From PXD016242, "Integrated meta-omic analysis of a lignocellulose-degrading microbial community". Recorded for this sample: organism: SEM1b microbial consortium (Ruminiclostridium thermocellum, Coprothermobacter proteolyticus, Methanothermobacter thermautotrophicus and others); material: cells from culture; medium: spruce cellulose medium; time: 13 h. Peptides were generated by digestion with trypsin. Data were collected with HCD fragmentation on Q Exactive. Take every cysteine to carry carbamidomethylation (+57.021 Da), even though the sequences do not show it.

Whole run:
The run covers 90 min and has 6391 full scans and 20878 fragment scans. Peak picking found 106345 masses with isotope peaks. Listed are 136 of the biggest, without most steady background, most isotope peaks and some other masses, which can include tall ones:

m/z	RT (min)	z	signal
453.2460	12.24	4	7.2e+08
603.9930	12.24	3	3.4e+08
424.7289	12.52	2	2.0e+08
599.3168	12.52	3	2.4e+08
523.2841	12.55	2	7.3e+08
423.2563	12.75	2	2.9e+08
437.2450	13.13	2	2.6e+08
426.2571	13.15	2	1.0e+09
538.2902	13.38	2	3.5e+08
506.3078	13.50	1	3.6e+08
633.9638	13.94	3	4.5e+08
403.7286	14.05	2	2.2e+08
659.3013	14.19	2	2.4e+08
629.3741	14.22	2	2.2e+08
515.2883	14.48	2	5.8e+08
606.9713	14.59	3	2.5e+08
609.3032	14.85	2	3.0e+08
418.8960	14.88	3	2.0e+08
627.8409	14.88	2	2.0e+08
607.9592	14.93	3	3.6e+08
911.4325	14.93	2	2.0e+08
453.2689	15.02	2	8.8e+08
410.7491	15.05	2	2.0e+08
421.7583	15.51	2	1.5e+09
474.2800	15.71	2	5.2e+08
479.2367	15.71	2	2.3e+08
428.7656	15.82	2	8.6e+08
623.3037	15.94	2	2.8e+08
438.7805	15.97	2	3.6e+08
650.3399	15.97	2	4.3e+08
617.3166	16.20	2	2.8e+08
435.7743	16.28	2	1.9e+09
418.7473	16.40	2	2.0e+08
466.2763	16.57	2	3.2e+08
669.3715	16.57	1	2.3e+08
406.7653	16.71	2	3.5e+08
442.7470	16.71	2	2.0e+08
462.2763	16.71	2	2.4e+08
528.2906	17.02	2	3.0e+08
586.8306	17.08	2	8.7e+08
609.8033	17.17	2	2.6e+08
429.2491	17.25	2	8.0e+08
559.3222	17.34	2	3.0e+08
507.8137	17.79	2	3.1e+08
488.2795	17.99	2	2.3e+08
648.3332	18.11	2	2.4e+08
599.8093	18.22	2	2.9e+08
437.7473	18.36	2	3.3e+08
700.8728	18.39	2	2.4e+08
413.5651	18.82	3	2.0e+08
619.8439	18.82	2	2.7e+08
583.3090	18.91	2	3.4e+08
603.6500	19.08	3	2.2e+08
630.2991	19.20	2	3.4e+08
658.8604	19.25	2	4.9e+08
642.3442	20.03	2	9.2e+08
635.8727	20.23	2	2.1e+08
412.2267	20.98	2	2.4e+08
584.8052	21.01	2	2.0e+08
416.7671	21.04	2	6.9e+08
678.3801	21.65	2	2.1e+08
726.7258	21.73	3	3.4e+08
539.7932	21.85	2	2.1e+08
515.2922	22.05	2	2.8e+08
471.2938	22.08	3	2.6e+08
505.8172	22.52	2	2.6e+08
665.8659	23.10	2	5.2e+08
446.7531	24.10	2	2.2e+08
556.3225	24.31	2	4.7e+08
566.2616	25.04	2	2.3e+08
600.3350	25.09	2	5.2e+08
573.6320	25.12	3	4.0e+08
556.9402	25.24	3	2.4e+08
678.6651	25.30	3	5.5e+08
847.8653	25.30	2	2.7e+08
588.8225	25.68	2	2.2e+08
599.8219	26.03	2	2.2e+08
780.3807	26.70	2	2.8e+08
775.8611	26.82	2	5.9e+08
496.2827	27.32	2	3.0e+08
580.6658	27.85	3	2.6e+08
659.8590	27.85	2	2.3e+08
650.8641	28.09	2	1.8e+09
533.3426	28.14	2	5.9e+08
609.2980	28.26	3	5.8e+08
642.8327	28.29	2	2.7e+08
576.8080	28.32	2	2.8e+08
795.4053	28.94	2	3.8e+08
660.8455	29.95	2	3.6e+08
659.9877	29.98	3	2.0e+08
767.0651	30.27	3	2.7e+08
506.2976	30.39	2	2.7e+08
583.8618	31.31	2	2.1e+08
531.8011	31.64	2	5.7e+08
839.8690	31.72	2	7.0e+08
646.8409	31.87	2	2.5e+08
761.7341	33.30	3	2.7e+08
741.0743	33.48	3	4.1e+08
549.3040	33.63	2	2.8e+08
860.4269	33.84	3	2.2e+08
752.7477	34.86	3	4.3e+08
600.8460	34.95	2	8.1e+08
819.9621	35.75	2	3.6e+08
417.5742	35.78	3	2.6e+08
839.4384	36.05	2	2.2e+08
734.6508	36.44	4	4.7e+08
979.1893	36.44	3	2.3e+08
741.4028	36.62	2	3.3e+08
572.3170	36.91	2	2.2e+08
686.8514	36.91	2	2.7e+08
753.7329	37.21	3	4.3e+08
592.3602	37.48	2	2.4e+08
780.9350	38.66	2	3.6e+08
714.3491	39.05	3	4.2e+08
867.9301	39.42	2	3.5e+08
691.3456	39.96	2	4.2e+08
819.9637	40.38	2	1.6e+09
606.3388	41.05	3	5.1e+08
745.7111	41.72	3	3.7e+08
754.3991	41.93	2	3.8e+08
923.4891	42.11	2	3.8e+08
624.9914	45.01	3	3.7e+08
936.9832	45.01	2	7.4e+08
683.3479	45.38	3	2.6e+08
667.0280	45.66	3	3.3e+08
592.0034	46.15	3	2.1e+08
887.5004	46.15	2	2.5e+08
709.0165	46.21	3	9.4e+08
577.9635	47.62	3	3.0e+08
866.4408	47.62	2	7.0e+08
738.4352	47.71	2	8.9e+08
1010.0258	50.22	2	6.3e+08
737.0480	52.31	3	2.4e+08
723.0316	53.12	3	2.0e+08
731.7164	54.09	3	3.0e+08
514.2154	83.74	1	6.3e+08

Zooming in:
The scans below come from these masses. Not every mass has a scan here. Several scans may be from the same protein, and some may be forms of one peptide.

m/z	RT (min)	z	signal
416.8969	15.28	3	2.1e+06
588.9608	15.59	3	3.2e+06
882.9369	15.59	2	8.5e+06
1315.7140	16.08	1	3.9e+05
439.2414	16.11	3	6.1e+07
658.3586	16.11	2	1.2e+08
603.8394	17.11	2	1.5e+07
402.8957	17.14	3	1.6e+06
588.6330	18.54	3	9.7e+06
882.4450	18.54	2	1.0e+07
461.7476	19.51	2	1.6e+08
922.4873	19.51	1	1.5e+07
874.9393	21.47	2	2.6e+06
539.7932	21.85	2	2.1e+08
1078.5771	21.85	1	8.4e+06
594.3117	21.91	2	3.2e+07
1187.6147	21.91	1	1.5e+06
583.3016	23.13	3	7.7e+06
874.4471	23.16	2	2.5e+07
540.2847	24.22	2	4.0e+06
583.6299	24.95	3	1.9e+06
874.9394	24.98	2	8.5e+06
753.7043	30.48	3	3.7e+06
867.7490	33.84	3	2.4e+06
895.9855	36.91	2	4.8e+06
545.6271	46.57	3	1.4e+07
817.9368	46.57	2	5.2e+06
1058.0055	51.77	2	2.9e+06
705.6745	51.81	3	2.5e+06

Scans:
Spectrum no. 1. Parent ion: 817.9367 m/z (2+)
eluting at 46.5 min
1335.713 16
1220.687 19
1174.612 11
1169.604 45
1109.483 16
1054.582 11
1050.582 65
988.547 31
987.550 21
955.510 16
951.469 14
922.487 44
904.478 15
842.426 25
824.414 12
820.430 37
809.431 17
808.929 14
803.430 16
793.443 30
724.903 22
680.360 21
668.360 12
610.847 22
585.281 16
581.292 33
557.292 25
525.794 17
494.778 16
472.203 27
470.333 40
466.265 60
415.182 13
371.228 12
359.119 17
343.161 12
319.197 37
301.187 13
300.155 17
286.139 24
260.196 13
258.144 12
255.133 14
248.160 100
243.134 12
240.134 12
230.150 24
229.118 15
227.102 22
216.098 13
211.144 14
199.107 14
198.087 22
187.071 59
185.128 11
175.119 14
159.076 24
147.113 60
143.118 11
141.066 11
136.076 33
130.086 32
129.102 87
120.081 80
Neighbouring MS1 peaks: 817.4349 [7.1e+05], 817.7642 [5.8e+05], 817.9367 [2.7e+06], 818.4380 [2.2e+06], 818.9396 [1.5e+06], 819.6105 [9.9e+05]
Ions assigned: 147.113: y1, 248.160: y2, 319.197: y3, 466.265: y4, 581.292: y5, 680.360: y6, 793.443: y7, 922.487: y8, 1050.582: y9, 525.794: y9²⁺, 1220.687: y11, 610.847: y11²⁺, 1335.713: y12, 668.360: y12²⁺, 724.903: y13²⁺, 187.071: b2, 300.155: b3, 415.182: b4, 472.203: b5, 585.281: b6, 842.426: b8, 955.510: b9, 1054.582: b10, 1169.604: b11, 129.102: y1-H2O, 130.086: y1-NH3, 230.150: y2-H2O, 301.187: y3-H2O, 904.478: y8-H2O, 824.414: b8-H2O, 159.076: a2, 557.292: a6, 808.929: precursor-H2O²⁺, 229.118: internal LD, 240.134: internal KE-H2O, 243.134: internal EL, 258.144: internal KE, 286.139: internal LDG, 371.228: internal IKE, 120.081: immonium F, 809.431: precursor-H2O²⁺ M+1
Best candidate: GELDGIKELVDFATK [near certain, 99%]
Source protein: Isocitrate dehydrogenase [NADP] (Cthe_0285, A3DC45, Acetivibrio thermocellus)

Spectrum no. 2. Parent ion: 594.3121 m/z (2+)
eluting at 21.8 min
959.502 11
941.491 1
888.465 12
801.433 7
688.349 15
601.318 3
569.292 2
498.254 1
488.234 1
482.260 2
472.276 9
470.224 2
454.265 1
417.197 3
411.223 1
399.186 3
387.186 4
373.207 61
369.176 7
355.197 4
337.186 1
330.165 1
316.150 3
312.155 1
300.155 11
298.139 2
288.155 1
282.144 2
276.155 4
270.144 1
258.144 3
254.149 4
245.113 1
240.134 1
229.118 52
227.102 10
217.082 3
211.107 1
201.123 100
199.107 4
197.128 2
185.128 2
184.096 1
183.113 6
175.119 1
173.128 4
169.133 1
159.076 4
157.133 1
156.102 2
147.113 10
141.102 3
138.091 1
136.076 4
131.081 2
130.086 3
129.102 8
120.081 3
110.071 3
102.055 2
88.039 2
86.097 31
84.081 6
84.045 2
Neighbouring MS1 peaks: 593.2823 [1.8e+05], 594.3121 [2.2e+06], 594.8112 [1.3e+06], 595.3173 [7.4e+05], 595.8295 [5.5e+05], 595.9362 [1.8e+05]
Ions assigned: 147.113: y1, 276.155: y2, 373.207: y3, 472.276: y4, 601.318: y5, 688.349: y6, 801.433: y7, 888.465: y8, 959.502: y9, 229.118: b2, 300.155: b3, 387.186: b4, 129.102: y1-H2O, 130.086: y1-NH3, 258.144: y2-H2O, 355.197: y3-H2O, 454.265: y4-H2O, 941.491: y9-H2O, 211.107: b2-H2O, 282.144: b3-H2O, 369.176: b4-H2O, 482.260: b5-H2O, 569.292: b6-H2O, 88.039: a1, 201.123: a2, 131.081: internal AS-CO, 157.133: internal LA-CO, 159.076: internal AS, 169.133: internal VP-CO, 185.128: internal LA, 197.128: internal VP, 199.107: internal PE-CO, 217.082: internal SE, 227.102: internal PE, 270.144: internal SLS-H2O, 288.155: internal SLS, 298.139: internal SEV-H2O, 312.155: internal LSE-H2O, 316.150: internal SEV, 330.165: internal LSE, 417.197: internal SLSE, 84.045: immonium E-H2O, 84.081: immonium K-NH3, 86.097: immonium L/I, 102.055: immonium E
Best candidate: DLASLSEVPEK [near certain, 99%]
Source protein: Isocitrate dehydrogenase [NADP] (Cthe_0285, A3DC45, Acetivibrio thermocellus)

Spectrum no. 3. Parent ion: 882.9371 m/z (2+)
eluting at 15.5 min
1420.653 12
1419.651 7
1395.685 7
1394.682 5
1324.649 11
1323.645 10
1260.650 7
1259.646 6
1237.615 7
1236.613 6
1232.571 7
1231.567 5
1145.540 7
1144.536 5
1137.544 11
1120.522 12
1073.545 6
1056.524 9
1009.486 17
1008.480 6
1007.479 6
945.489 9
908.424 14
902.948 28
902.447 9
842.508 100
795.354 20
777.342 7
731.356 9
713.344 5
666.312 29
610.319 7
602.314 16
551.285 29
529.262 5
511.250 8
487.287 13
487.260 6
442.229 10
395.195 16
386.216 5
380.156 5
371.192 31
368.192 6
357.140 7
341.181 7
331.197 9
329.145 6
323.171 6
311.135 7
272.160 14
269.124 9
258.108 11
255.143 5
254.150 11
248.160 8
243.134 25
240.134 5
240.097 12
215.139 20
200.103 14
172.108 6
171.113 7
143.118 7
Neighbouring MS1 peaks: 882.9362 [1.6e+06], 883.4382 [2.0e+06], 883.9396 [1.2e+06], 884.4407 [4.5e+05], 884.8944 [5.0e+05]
Ions assigned: 248.160: y2, 395.195: y3, 551.285: y5, 666.312: y6, 795.354: y7, 1009.486: y9, 1137.544: y10, 1236.613: y11, 1323.645: y12, 1394.682: y13, 243.134: b2, 371.192: b3, 442.229: b4, 529.262: b5, 331.197: y3-CH4SO, 487.287: y5-CH4SO, 602.314: y6-CH4SO, 731.356: y7-CH4SO, 777.342: y7-H2O, 945.489: y9-CH4SO, 1073.545: y10-CH4SO, 1120.522: y10-NH3, 1259.646: y12-CH4SO, 511.250: b5-H2O, 610.319: b6-H2O, 215.139: a2, 311.135: internal EQA-H2O, 329.145: internal EQA, 1237.615: y11 M+1, 1260.650: y12-CH4SO M+1, 1324.649: y12 M+1, 1395.685: y13 M+1
Best candidate: LEQASVQTIEN[+0.9840]GVM[+15.9949]TK [near certain, 99%]
Source protein: Isocitrate dehydrogenase [NADP] (Cthe_0285, A3DC45, Acetivibrio thermocellus)

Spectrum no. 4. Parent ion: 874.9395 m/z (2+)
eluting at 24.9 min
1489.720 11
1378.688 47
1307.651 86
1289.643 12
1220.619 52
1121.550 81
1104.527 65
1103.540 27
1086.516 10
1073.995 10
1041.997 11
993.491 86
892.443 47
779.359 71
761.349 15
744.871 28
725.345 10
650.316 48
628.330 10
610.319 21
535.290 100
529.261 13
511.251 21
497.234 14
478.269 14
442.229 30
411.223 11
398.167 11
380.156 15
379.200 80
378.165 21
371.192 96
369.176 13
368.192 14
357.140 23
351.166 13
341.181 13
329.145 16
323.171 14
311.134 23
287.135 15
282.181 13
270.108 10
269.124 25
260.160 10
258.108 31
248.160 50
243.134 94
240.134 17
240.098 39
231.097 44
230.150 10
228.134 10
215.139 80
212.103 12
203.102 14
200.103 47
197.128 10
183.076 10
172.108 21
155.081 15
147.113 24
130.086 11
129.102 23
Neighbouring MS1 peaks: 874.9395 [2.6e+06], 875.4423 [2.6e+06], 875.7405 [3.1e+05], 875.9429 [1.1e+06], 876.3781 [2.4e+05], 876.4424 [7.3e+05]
Against scan 3, the neutral mass is about 16.00 Da lighter. Shared peaks include scan 3's b2, b3, b4, b5 and y2. Moved by the same mass: scan 3's y3 to 379.200, y5 to 535.290, y6 to 650.316, y7 to 779.359, y9 to 993.491.
Ions assigned: 147.113: y1, 248.160: y2, 379.200: y3, 478.269: y4, 535.290: y5, 650.316: y6, 779.359: y7, 892.443: y8, 993.491: y9, 1121.550: y10, 1220.619: y11, 1307.651: y12, 1378.688: y13, 243.134: b2, 371.192: b3, 442.229: b4, 529.261: b5, 628.330: b6, 129.102: y1-H2O, 130.086: y1-NH3, 230.150: y2-H2O, 761.349: y7-H2O, 1103.540: y10-H2O, 1104.527: y10-NH3, 1289.643: y12-H2O, 1489.720: y14-NH3, 744.871: y14-H2O²⁺, 511.251: b5-H2O, 610.319: b6-H2O, 215.139: a2, 172.108: internal QA-CO, 200.103: internal QA, 228.134: internal VQ, 240.098: internal EQ-H2O, 258.108: internal EQ, 269.124: internal QAS-H2O, 287.135: internal QAS, 311.134: internal EQA-H2O, 329.145: internal EQA
Best candidate: LEQASVQTIEN[+0.9840]GVMTK [near certain, 99%]
Source protein: Isocitrate dehydrogenase [NADP] (Cthe_0285, A3DC45, Acetivibrio thermocellus)

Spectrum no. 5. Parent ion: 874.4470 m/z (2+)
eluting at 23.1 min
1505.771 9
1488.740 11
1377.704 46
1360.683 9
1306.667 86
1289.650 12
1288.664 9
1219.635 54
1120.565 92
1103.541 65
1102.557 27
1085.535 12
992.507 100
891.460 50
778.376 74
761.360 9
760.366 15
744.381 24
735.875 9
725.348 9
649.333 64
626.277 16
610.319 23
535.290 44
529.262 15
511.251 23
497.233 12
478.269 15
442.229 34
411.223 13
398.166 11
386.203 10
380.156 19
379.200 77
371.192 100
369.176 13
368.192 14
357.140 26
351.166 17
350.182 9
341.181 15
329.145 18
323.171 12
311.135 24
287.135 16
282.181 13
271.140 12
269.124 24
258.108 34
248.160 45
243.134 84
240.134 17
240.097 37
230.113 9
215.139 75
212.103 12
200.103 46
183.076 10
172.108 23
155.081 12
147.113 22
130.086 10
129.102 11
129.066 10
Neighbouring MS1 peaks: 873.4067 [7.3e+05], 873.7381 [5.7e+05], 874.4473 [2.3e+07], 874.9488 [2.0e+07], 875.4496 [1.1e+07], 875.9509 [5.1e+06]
Against scan 4, this peptide measures about 0.98 Da lighter. Recurring here: that scan's b3, b4, b5, y1, y2, y3, y4 and y5. Moved by the same mass: scan 4's y6 to 649.333, y7 to 778.376, y8 to 891.460, y9 to 992.507, y10 to 1120.565.
Ions assigned: 147.113: y1, 248.160: y2, 379.200: y3, 478.269: y4, 535.290: y5, 649.333: y6, 778.376: y7, 891.460: y8, 992.507: y9, 1120.565: y10, 1219.635: y11, 610.319: y11²⁺, 1306.667: y12, 1377.704: y13, 1505.771: y14, 243.134: b2, 371.192: b3, 442.229: b4, 529.262: b5, 129.102: y1-H2O, 130.086: y1-NH3, 760.366: y7-H2O, 1102.557: y10-H2O, 1103.541: y10-NH3, 1288.664: y12-H2O, 1289.650: y12-NH3, 1360.683: y13-NH3, 1488.740: y14-NH3, 744.381: y14-H2O²⁺, 511.251: b5-H2O, 215.139: a2, 172.108: internal QA-CO, 200.103: internal QA, 212.103: internal QT-H2O, 230.113: internal QT, 240.097: internal EQ-H2O, 258.108: internal EQ, 269.124: internal QAS-H2O, 271.140: internal NGV, 287.135: internal QAS, 311.135: internal EQA-H2O, 329.145: internal EQA, 386.203: internal QASV
Best candidate: LEQASVQTIENGVMTK [near certain, 99%]
Source protein: Isocitrate dehydrogenase [NADP] (Cthe_0285, A3DC45, Acetivibrio thermocellus)

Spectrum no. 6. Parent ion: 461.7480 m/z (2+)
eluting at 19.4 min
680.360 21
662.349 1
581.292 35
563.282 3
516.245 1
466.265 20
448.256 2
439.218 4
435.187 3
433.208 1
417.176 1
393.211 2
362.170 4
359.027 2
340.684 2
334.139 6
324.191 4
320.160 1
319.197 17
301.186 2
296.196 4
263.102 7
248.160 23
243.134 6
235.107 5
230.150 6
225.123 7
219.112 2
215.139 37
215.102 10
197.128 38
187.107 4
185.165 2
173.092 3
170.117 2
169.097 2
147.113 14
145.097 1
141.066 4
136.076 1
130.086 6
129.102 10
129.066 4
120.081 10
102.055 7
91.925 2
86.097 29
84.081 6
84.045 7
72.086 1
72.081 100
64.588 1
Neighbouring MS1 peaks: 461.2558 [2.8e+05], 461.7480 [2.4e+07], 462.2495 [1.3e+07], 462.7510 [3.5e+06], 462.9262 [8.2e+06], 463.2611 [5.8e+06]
Relative to scan 1, the neutral mass is about 712.38 Da lighter. The peaks in common include scan 1's y1, y2, y3, y4, y5 and y6. Moved by the same mass: that scan's b9 to 243.134 (b2 here).
Ions assigned: 147.113: y1, 248.160: y2, 319.197: y3, 466.265: y4, 581.292: y5, 680.360: y6, 340.684: y6²⁺, 243.134: b2, 129.102: y1-H2O, 130.086: y1-NH3, 230.150: y2-H2O, 301.186: y3-H2O, 448.256: y4-H2O, 563.282: y5-H2O, 662.349: y6-H2O, 225.123: b2-H2O, 324.191: b3-H2O, 439.218: b4-H2O, 102.055: a1, 215.139: a2, 145.097: internal AT-CO, 173.092: internal AT, 187.107: internal VD-CO, 215.102: internal VD, 219.112: internal FA, 235.107: internal DF-CO, 263.102: internal DF, 320.160: internal FAT, 334.139: internal DFA, 362.170: internal VDF, 433.208: internal VDFA, 435.187: internal DFAT, 72.081: immonium V, 84.045: immonium E-H2O, 84.081: immonium K-NH3, 86.097: immonium L/I, 120.081: immonium F
Best candidate: ELVDFATK [near certain, 99%]
Source protein: Isocitrate dehydrogenase [NADP] (Cthe_0285, A3DC45, Acetivibrio thermocellus)

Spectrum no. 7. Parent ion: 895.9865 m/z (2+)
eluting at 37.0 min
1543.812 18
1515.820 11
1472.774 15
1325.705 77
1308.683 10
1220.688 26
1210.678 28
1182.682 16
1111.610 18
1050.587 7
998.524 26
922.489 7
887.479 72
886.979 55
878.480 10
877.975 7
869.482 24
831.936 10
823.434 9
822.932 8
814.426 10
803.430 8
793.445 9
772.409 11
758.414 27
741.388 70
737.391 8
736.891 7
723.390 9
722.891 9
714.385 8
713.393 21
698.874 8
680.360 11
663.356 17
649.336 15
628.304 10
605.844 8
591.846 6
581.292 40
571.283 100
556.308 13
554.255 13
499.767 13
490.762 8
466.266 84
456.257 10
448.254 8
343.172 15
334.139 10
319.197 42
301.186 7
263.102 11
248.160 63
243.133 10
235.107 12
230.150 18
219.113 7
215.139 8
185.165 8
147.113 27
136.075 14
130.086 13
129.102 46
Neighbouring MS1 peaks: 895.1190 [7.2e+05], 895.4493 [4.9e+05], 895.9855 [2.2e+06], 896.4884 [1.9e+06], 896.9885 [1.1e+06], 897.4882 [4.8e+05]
Relative to scan 1, this peptide measures about 156.10 Da heavier. Shared peaks include that scan's y3, y4, y5, y6, y7, y8, y9 and y11. Moved by the same mass: scan 1's b2 to 343.172 (b3 here), b3 to 456.257 (b4 here), b4 to 571.283 (b5 here), b5 to 628.304 (b6 here), b6 to 741.388 (b7 here).
Ions assigned: 147.113: y1, 248.160: y2, 319.197: y3, 466.266: y4, 581.292: y5, 680.360: y6, 793.445: y7, 922.489: y8, 1050.587: y9, 1220.688: y11, 343.172: b3, 456.257: b4, 571.283: b5, 628.304: b6, 741.388: b7, 869.482: b8, 998.524: b9, 499.767: b9²⁺, 1111.610: b10, 556.308: b10²⁺, 1210.678: b11, 605.844: b11²⁺, 1325.705: b12, 663.356: b12²⁺, 1472.774: b13, 736.891: b13²⁺, 1543.812: b14, 772.409: b14²⁺, 822.932: b15²⁺, 129.102: y1-H2O, 130.086: y1-NH3, 230.150: y2-H2O, 301.186: y3-H2O, 448.254: y4-H2O, 554.255: b5-NH3, 490.762: b9-H2O²⁺, 1308.683: b12-NH3, 814.426: b15-NH3²⁺, 713.393: a7, 1182.682: a11, 1515.820: a14, 886.979: precursor-H2O²⁺, 887.479: precursor-NH3²⁺, 215.139: internal EL-CO, 219.113: internal FA, 235.107: internal DF-CO, 243.133: internal EL, 263.102: internal DF, 334.139: internal DFA, 737.391: b13²⁺ M+1, 823.434: b15²⁺ M+1
Best candidate: RGELDGIKELVDFATK [near certain, 99%]
Source protein: Isocitrate dehydrogenase [NADP] (Cthe_0285, A3DC45, Acetivibrio thermocellus)

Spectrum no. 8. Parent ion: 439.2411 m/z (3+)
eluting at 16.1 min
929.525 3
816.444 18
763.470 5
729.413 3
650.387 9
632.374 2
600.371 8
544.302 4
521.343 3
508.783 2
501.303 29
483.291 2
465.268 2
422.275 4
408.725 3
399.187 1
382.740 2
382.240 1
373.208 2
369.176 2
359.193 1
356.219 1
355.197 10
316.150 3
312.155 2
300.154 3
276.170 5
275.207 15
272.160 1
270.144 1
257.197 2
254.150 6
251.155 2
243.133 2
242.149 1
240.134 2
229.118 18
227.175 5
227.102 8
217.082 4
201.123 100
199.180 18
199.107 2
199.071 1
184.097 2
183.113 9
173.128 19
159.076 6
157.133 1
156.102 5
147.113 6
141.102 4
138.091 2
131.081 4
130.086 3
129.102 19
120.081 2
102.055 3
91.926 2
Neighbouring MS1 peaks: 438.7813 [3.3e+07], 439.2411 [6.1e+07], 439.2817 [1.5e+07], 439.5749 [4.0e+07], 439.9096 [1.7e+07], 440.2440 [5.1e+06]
Against scan 2, this peptide measures about 128.09 Da heavier. The peaks in common include scan 2's b2, b3 and y1. Shifted by that mass: scan 2's y3 to 501.303 (y4 here), y4 to 600.371 (y5 here), y5 to 729.413 (y6 here), y6 to 816.444 (y7 here), y7 to 929.525 (y8 here).
Ions assigned: 147.113: y1, 275.207: y2, 501.303: y4, 251.155: y4²⁺, 600.371: y5, 729.413: y6, 816.444: y7, 408.725: y7²⁺, 929.525: y8, 465.268: y8²⁺, 508.783: y9²⁺, 544.302: y10²⁺, 229.118: b2, 300.154: b3, 129.102: y1-H2O, 130.086: y1-NH3, 257.197: y2-H2O, 483.291: y4-H2O, 242.149: y4-H2O²⁺, 369.176: b4-H2O, 201.123: a2, 272.160: a3, 131.081: internal AS-CO, 159.076: internal AS, 199.071: internal SE-H2O, 199.107: internal PE-CO, 217.082: internal SE, 227.102: internal PE, 316.150: internal SEV, 355.197: internal PEK, 359.193: internal ASLS, 102.055: immonium E
Best candidate: DLASLSEVPEKK [near certain, 99%]
Source protein: Isocitrate dehydrogenase [NADP] (Cthe_0285, A3DC45, Acetivibrio thermocellus)

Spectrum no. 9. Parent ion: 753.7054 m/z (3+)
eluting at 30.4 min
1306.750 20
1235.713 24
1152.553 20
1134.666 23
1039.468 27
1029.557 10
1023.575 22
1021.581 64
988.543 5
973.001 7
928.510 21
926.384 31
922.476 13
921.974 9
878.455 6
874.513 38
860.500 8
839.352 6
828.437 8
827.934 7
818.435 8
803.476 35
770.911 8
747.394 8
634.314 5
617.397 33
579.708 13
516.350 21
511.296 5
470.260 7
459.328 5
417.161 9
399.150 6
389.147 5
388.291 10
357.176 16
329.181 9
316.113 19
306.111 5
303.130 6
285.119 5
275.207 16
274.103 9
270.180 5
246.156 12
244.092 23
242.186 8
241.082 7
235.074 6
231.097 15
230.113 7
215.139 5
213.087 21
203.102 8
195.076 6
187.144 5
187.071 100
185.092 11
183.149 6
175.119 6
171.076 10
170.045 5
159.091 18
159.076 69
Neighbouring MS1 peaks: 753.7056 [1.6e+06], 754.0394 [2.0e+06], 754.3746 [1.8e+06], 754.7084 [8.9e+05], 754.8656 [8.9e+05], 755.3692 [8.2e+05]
Ions assigned: 275.207: y2, 388.291: y3, 459.328: y4, 516.350: y5, 617.397: y6, 803.476: y7, 874.513: y8, 1021.581: y9, 511.296: y9²⁺, 1134.666: y10, 1235.713: y11, 1306.750: y12, 770.911: y14²⁺, 827.934: y15²⁺, 878.455: y16²⁺, 921.974: y17²⁺, 187.071: b2, 316.113: b3, 417.161: b4, 399.150: b4-H2O, 159.076: a2, 187.144: internal TI-CO, 203.102: internal ET-CO, 213.087: internal ET-H2O, 215.139: internal TI, 230.113: internal TGA, 231.097: internal ET, 235.074: internal SM[+15.9949], 242.186: internal LK, 285.119: internal STN-H2O, 303.130: internal STN, 306.111: internal SM[+15.9949]A, 159.091: immonium W, 828.437: y15²⁺ M+1, 922.476: y17²⁺ M+1
Best candidate: GEETSTNSM[+15.9949]ATIFAWTGALKK [near certain, 99%]
Source protein: Isocitrate dehydrogenase [NADP] (Cthe_0285, A3DC45, Acetivibrio thermocellus)

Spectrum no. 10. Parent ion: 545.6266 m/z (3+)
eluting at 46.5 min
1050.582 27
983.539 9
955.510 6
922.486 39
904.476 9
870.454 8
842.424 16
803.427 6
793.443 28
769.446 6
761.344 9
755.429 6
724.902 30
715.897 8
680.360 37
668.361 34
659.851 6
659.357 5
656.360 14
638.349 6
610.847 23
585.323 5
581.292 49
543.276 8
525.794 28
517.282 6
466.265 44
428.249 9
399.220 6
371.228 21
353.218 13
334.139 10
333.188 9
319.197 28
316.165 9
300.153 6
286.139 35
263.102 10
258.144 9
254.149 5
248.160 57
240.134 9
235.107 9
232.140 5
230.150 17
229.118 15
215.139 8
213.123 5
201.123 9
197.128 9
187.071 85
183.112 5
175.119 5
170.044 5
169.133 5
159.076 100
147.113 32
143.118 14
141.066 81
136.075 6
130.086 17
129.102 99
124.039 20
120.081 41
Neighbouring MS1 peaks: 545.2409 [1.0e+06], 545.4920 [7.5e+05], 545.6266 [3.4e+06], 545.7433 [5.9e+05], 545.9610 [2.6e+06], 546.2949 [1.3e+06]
Same neutral mass as scan 1, in a different charge state and at about the same time. Shared peaks include scan 1's y6, y7, y8, y9, y9²⁺, y11²⁺, y12²⁺ and y13²⁺.
Ions assigned: 147.113: y1, 248.160: y2, 319.197: y3, 466.265: y4, 581.292: y5, 680.360: y6, 793.443: y7, 922.486: y8, 1050.582: y9, 525.794: y9²⁺, 610.847: y11²⁺, 668.361: y12²⁺, 724.902: y13²⁺, 187.071: b2, 300.153: b3, 842.424: b8, 955.510: b9, 129.102: y1-H2O, 130.086: y1-NH3, 230.150: y2-H2O, 904.476: y8-H2O, 517.282: y9-NH3²⁺, 659.357: y12-H2O²⁺, 659.851: y12-NH3²⁺, 715.897: y13-H2O²⁺, 159.076: a2, 201.123: internal LD-CO, 229.118: internal LD, 235.107: internal DF-CO, 240.134: internal KE-H2O, 258.144: internal KE, 263.102: internal DF, 286.139: internal LDG, 334.139: internal DFA, 353.218: internal IKE-H2O, 371.228: internal IKE, 399.220: internal LDGI, 428.249: internal GIKE, 120.081: immonium F
Best candidate: GELDGIKELVDFATK [near certain, 99%]
Source protein: Isocitrate dehydrogenase [NADP] (Cthe_0285, A3DC45, Acetivibrio thermocellus)

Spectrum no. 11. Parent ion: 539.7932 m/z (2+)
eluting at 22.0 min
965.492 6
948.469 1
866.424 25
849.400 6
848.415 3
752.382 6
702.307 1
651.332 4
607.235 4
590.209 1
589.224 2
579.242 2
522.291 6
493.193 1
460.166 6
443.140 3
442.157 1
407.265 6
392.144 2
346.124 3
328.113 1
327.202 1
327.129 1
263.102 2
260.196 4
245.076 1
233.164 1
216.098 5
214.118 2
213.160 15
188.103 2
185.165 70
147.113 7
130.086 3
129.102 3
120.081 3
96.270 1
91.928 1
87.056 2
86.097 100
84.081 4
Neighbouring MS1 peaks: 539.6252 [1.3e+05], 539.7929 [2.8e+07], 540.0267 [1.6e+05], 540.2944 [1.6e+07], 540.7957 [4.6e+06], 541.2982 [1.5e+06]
Ions assigned: 147.113: y1, 260.196: y2, 407.265: y3, 522.291: y4, 651.332: y5, 752.382: y6, 866.424: y7, 965.492: y8, 213.160: b2, 327.202: b3, 129.102: y1-H2O, 130.086: y1-NH3, 848.415: y7-H2O, 849.400: y7-NH3, 948.469: y8-NH3, 185.165: a2, 188.103: internal NT-CO, 214.118: internal VN, 216.098: internal NT, 245.076: internal ED, 263.102: internal DF, 328.113: internal TED-H2O, 346.124: internal TED, 392.144: internal EDF, 460.166: internal NTED, 493.193: internal TEDF, 84.081: immonium K-NH3, 86.097: immonium L/I, 87.056: immonium N, 120.081: immonium F
Best candidate: IVNTEDFLK [near certain, 99%]
Source protein: Isocitrate dehydrogenase [NADP] (Cthe_0285, A3DC45, Acetivibrio thermocellus)

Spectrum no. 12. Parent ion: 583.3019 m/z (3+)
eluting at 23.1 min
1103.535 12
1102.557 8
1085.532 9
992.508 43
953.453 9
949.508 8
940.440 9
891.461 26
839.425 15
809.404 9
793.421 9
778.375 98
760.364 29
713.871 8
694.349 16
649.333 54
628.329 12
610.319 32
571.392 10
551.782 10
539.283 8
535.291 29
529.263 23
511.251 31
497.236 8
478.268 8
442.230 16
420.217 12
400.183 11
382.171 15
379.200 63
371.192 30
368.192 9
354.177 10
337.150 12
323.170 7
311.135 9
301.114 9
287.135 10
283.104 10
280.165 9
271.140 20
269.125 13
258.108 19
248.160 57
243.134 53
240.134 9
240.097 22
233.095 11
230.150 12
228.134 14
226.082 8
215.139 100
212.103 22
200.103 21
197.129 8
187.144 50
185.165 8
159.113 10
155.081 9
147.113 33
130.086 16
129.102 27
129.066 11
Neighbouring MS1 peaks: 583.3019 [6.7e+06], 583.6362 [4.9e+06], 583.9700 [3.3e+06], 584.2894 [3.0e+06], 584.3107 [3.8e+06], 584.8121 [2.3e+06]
Same neutral mass as scan 5, at another charge and at about the same time. Recurring here: that scan's y3, y4, y5, y6, y7, y8, y9 and y11²⁺.
Ions assigned: 147.113: y1, 248.160: y2, 379.200: y3, 478.268: y4, 535.291: y5, 649.333: y6, 778.375: y7, 891.461: y8, 992.508: y9, 610.319: y11²⁺, 243.134: b2, 371.192: b3, 442.230: b4, 529.263: b5, 628.329: b6, 129.102: y1-H2O, 130.086: y1-NH3, 230.150: y2-H2O, 760.364: y7-H2O, 1102.557: y10-H2O, 1103.535: y10-NH3, 551.782: y10-H2O²⁺, 511.251: b5-H2O, 839.425: b8-H2O, 215.139: a2, 200.103: internal QA, 228.134: internal VQ, 233.095: internal MT, 240.097: internal EQ-H2O, 258.108: internal EQ, 269.125: internal QAS-H2O, 271.140: internal NGV, 283.104: internal ENG-H2O, 287.135: internal QAS, 301.114: internal ENG, 400.183: internal ENGV
Best candidate: LEQASVQTIENGVMTK [near certain, 99%]
Source protein: Isocitrate dehydrogenase [NADP] (Cthe_0285, A3DC45, Acetivibrio thermocellus)

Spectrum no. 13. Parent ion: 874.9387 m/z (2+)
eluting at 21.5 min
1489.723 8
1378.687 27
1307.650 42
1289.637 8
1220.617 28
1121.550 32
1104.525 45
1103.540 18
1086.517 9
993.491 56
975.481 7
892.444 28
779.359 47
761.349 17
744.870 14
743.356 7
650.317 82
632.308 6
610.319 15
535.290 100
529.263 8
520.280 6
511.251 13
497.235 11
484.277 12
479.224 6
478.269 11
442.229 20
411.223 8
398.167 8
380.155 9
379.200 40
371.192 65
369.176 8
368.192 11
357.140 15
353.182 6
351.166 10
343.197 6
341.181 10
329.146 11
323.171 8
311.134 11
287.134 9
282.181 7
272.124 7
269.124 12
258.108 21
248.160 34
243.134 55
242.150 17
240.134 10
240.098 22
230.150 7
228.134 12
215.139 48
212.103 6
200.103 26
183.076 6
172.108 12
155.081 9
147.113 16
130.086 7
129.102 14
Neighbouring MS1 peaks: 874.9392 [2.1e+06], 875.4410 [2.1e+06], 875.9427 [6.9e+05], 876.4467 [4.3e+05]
Same precursor as scan 4, but 3 min earlier. Recurring here: that scan's y6, y7, y8, y9, y10, y11, y12 and y13.
Ions assigned: 147.113: y1, 248.160: y2, 379.200: y3, 478.269: y4, 535.290: y5, 650.317: y6, 779.359: y7, 892.444: y8, 993.491: y9, 1121.550: y10, 1220.617: y11, 1307.650: y12, 1378.687: y13, 243.134: b2, 371.192: b3, 442.229: b4, 529.263: b5, 129.102: y1-H2O, 130.086: y1-NH3, 230.150: y2-H2O, 632.308: y6-H2O, 761.349: y7-H2O, 975.481: y9-H2O, 1103.540: y10-H2O, 1104.525: y10-NH3, 1289.637: y12-H2O, 1489.723: y14-NH3, 744.870: y14-H2O²⁺, 353.182: b3-H2O, 511.251: b5-H2O, 610.319: b6-H2O, 215.139: a2, 343.197: a3, 172.108: internal QA-CO, 200.103: internal QA, 228.134: internal VQ, 240.098: internal EQ-H2O, 258.108: internal EQ, 269.124: internal QAS-H2O, 272.124: internal N[+0.9840]GV, 287.134: internal QAS, 311.134: internal EQA-H2O, 329.146: internal EQA
Best candidate: LEQASVQTIEN[+0.9840]GVMTK [near certain, 99%]
Source protein: Isocitrate dehydrogenase [NADP] (Cthe_0285, A3DC45, Acetivibrio thermocellus)

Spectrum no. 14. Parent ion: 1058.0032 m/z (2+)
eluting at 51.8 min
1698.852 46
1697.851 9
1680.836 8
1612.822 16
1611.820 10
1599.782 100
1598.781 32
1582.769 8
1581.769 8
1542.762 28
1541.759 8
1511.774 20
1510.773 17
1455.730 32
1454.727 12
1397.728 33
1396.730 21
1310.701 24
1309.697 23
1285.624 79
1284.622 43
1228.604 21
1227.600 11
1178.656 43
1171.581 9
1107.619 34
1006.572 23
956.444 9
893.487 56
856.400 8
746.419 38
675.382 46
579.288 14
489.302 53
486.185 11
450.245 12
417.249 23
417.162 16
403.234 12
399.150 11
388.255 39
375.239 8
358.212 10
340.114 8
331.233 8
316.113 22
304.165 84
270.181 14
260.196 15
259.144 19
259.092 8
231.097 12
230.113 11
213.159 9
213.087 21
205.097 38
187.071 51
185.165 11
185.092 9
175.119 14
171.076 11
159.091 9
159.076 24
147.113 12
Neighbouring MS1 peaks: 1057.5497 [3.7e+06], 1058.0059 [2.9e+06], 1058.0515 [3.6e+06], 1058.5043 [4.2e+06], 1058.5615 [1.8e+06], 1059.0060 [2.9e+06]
Against scan 9, this peptide measures about 144.10 Da lighter. The peaks in common include that scan's b2, b3 and b4.
Ions assigned: 147.113: y1, 260.196: y2, 331.233: y3, 388.255: y4, 489.302: y5, 675.382: y6, 746.419: y7, 893.487: y8, 1006.572: y9, 1107.619: y10, 1178.656: y11, 1309.697: y12, 1396.730: y13, 1510.773: y14, 1611.820: y15, 1698.852: y16, 187.071: b2, 316.113: b3, 417.162: b4, 1680.836: y16-H2O, 399.150: b4-H2O, 486.185: b5-H2O, 159.076: a2, 213.087: internal ET-H2O, 230.113: internal TGA, 231.097: internal ET, 259.092: internal EE, 159.091: immonium W, 1310.701: y12 M+1, 1397.728: y13 M+1, 1511.774: y14 M+1, 1612.822: y15 M+1
Best candidate: GEETSTNSMATIFAWTGALK [near certain, 99%]
Source protein: Isocitrate dehydrogenase [NADP] (Cthe_0285, A3DC45, Acetivibrio thermocellus)
Probably co-isolated: FGVIVGSGIGGITTFEEQFR, 2+, precursor 1057.55. Ions: 175.119: y1, 205.097: b2, 304.165: b3, 417.249: b4, 450.245: y3, 579.288: y4, 956.444: y7, 1227.600: y10, 1284.622: y11, 1454.727: y13, 1541.759: y14, 1598.781: y15, 1697.851: y16

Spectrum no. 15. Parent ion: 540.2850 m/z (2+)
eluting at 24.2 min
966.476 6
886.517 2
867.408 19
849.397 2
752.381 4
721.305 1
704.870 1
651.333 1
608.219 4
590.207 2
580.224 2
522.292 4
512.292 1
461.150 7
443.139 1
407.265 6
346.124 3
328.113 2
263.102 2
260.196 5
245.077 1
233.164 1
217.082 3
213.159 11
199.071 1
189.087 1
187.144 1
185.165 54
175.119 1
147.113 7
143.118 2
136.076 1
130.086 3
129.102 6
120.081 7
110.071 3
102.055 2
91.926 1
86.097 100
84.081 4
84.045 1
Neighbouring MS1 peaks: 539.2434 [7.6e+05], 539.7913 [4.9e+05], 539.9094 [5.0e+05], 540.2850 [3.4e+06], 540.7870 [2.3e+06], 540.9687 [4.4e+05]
Compared with scan 11, the neutral mass is about 0.98 Da heavier. Shared peaks include scan 11's b2, y1, y2, y3, y4, y5 and y6. Moved by the same mass: scan 11's y7 to 867.408, y8 to 966.476.
Ions assigned: 147.113: y1, 260.196: y2, 407.265: y3, 522.292: y4, 651.333: y5, 752.381: y6, 867.408: y7, 966.476: y8, 213.159: b2, 129.102: y1-H2O, 130.086: y1-NH3, 849.397: y7-H2O, 185.165: a2, 189.087: internal N[+0.9840]T-CO, 199.071: internal N[+0.9840]T-H2O, 217.082: internal N[+0.9840]T, 245.077: internal ED, 263.102: internal DF, 328.113: internal N[+0.9840]TE-H2O, 346.124: internal N[+0.9840]TE, 461.150: internal N[+0.9840]TED, 84.045: immonium E-H2O, 84.081: immonium K-NH3, 86.097: immonium L/I, 102.055: immonium E, 120.081: immonium F
Best candidate: IVN[+0.9840]TEDFLK [near certain, 99%]
Source protein: Isocitrate dehydrogenase [NADP] (Cthe_0285, A3DC45, Acetivibrio thermocellus)

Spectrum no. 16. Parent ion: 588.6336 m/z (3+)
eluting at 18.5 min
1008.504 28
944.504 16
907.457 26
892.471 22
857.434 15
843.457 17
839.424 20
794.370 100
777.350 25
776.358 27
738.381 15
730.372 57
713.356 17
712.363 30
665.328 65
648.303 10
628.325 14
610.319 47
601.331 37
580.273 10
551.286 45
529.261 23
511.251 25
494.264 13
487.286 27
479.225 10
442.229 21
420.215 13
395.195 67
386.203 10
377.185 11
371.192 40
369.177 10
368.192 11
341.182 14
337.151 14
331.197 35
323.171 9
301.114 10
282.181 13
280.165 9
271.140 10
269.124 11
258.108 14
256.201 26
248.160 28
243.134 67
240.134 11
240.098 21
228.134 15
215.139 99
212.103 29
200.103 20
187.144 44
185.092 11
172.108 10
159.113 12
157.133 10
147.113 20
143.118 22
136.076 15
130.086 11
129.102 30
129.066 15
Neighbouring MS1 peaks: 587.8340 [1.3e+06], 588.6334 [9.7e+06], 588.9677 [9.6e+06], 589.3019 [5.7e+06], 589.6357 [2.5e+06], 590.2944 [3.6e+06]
Relative to scan 3, the neutral mass is about 0.98 Da lighter. The peaks in common include scan 3's b2, b3, b4, b5, y2, y3 and y5. Shifted by that mass: that scan's y6 to 665.328, y7 to 794.370, y9 to 1008.504.
Ions assigned: 147.113: y1, 248.160: y2, 395.195: y3, 494.264: y4, 551.286: y5, 665.328: y6, 794.370: y7, 907.457: y8, 1008.504: y9, 243.134: b2, 371.192: b3, 442.229: b4, 529.261: b5, 628.325: b6, 857.434: b8, 129.102: y1-H2O, 130.086: y1-NH3, 331.197: y3-CH4SO, 377.185: y3-H2O, 487.286: y5-CH4SO, 601.331: y6-CH4SO, 648.303: y6-NH3, 730.372: y7-CH4SO, 776.358: y7-H2O, 777.350: y7-NH3, 843.457: y8-CH4SO, 944.504: y9-CH4SO, 511.251: b5-H2O, 610.319: b6-H2O, 738.381: b7-H2O, 839.424: b8-H2O, 215.139: a2, 172.108: internal QA-CO, 200.103: internal QA, 228.134: internal VQ, 240.098: internal EQ-H2O, 258.108: internal EQ, 271.140: internal NGV, 301.114: internal ENG, 386.203: internal QASV
Best candidate: LEQASVQTIENGVM[+15.9949]TK [near certain, 99%]
Source protein: Isocitrate dehydrogenase [NADP] (Cthe_0285, A3DC45, Acetivibrio thermocellus)

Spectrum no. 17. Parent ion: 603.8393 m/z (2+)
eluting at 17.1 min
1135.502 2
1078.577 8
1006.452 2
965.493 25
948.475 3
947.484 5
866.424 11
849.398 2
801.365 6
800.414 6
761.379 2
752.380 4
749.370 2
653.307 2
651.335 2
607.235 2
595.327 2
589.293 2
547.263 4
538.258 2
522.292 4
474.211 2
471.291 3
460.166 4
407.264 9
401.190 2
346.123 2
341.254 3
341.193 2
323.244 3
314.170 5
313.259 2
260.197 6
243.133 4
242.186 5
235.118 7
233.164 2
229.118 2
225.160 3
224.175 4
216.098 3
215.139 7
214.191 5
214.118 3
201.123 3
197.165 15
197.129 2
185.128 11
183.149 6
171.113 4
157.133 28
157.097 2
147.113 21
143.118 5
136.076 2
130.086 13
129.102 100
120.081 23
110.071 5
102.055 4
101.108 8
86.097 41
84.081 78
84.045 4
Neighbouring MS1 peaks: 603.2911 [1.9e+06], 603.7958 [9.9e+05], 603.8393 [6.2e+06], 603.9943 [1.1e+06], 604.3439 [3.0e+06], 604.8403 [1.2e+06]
Relative to scan 11, the neutral mass is about 128.09 Da heavier. The peaks in common include scan 11's y1, y2, y3, y4, y5, y6, y7 and y8. Shifted by that mass: scan 11's b2 to 341.254 (b3 here).
Ions assigned: 147.113: y1, 260.197: y2, 407.264: y3, 522.292: y4, 651.335: y5, 752.380: y6, 866.424: y7, 965.493: y8, 1078.577: y9, 242.186: b2, 341.254: b3, 800.414: b7, 947.484: b8, 129.102: y1-H2O, 130.086: y1-NH3, 849.398: y7-NH3, 948.475: y8-NH3, 224.175: b2-H2O, 225.160: b2-NH3, 323.244: b3-H2O, 101.108: a1, 214.191: a2, 313.259: a3, 595.327: precursor-NH3²⁺, 346.123: internal TED, 460.166: internal NTED, 84.045: immonium E-H2O, 84.081: immonium K-NH3, 86.097: immonium L/I, 102.055: immonium E, 120.081: immonium F
Best candidate: KIVNTEDFLK [near certain, 99%]
Source protein: Isocitrate dehydrogenase [NADP] (Cthe_0285, A3DC45, Acetivibrio thermocellus)

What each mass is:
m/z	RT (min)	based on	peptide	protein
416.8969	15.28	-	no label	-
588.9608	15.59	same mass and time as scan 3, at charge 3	LEQASVQTIEN[+0.9840]GVM[+15.9949]TK	Isocitrate dehydrogenase [NADP] (A3DC45)
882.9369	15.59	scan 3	LEQASVQTIEN[+0.9840]GVM[+15.9949]TK	Isocitrate dehydrogenase [NADP] (A3DC45)
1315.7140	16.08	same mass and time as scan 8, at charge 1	DLASLSEVPEKK	Isocitrate dehydrogenase [NADP] (A3DC45)
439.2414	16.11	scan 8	DLASLSEVPEKK	Isocitrate dehydrogenase [NADP] (A3DC45)
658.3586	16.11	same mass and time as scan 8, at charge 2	DLASLSEVPEKK	Isocitrate dehydrogenase [NADP] (A3DC45)
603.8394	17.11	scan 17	KIVNTEDFLK	Isocitrate dehydrogenase [NADP] (A3DC45)
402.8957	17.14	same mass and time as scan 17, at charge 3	KIVNTEDFLK	Isocitrate dehydrogenase [NADP] (A3DC45)
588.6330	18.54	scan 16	LEQASVQTIENGVM[+15.9949]TK	Isocitrate dehydrogenase [NADP] (A3DC45)
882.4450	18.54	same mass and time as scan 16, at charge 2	LEQASVQTIENGVM[+15.9949]TK	Isocitrate dehydrogenase [NADP] (A3DC45)
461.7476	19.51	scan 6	ELVDFATK	Isocitrate dehydrogenase [NADP] (A3DC45)
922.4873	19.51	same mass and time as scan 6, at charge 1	ELVDFATK	Isocitrate dehydrogenase [NADP] (A3DC45)
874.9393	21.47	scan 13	LEQASVQTIEN[+0.9840]GVMTK	Isocitrate dehydrogenase [NADP] (A3DC45)
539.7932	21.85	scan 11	IVNTEDFLK	Isocitrate dehydrogenase [NADP] (A3DC45)
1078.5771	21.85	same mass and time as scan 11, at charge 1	IVNTEDFLK	Isocitrate dehydrogenase [NADP] (A3DC45)
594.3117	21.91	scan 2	DLASLSEVPEK	Isocitrate dehydrogenase [NADP] (A3DC45)
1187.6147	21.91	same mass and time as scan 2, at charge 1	DLASLSEVPEK	Isocitrate dehydrogenase [NADP] (A3DC45)
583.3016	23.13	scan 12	LEQASVQTIENGVMTK	Isocitrate dehydrogenase [NADP] (A3DC45)
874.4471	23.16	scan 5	LEQASVQTIENGVMTK	Isocitrate dehydrogenase [NADP] (A3DC45)
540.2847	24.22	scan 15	IVN[+0.9840]TEDFLK	Isocitrate dehydrogenase [NADP] (A3DC45)
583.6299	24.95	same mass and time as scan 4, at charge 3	LEQASVQTIEN[+0.9840]GVMTK	Isocitrate dehydrogenase [NADP] (A3DC45)
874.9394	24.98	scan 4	LEQASVQTIEN[+0.9840]GVMTK	Isocitrate dehydrogenase [NADP] (A3DC45)
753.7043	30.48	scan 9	GEETSTNSM[+15.9949]ATIFAWTGALKK	Isocitrate dehydrogenase [NADP] (A3DC45)
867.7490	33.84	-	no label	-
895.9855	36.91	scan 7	RGELDGIKELVDFATK	Isocitrate dehydrogenase [NADP] (A3DC45)
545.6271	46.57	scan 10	GELDGIKELVDFATK	Isocitrate dehydrogenase [NADP] (A3DC45)
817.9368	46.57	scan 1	GELDGIKELVDFATK	Isocitrate dehydrogenase [NADP] (A3DC45)
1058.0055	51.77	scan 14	GEETSTNSMATIFAWTGALK	Isocitrate dehydrogenase [NADP] (A3DC45)
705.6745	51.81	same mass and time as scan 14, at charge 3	GEETSTNSMATIFAWTGALK	Isocitrate dehydrogenase [NADP] (A3DC45)

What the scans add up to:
- Scans 1, 2, 3, 4, 5, 6, 7, 8, 9, 10, 11, 12, 13, 14, 15, 16 and 17: 10 peptides of Isocitrate dehydrogenase [NADP] (Cthe_0285, A3DC45, Acetivibrio thermocellus). These scans cover residues 319-392 of its 402 residues.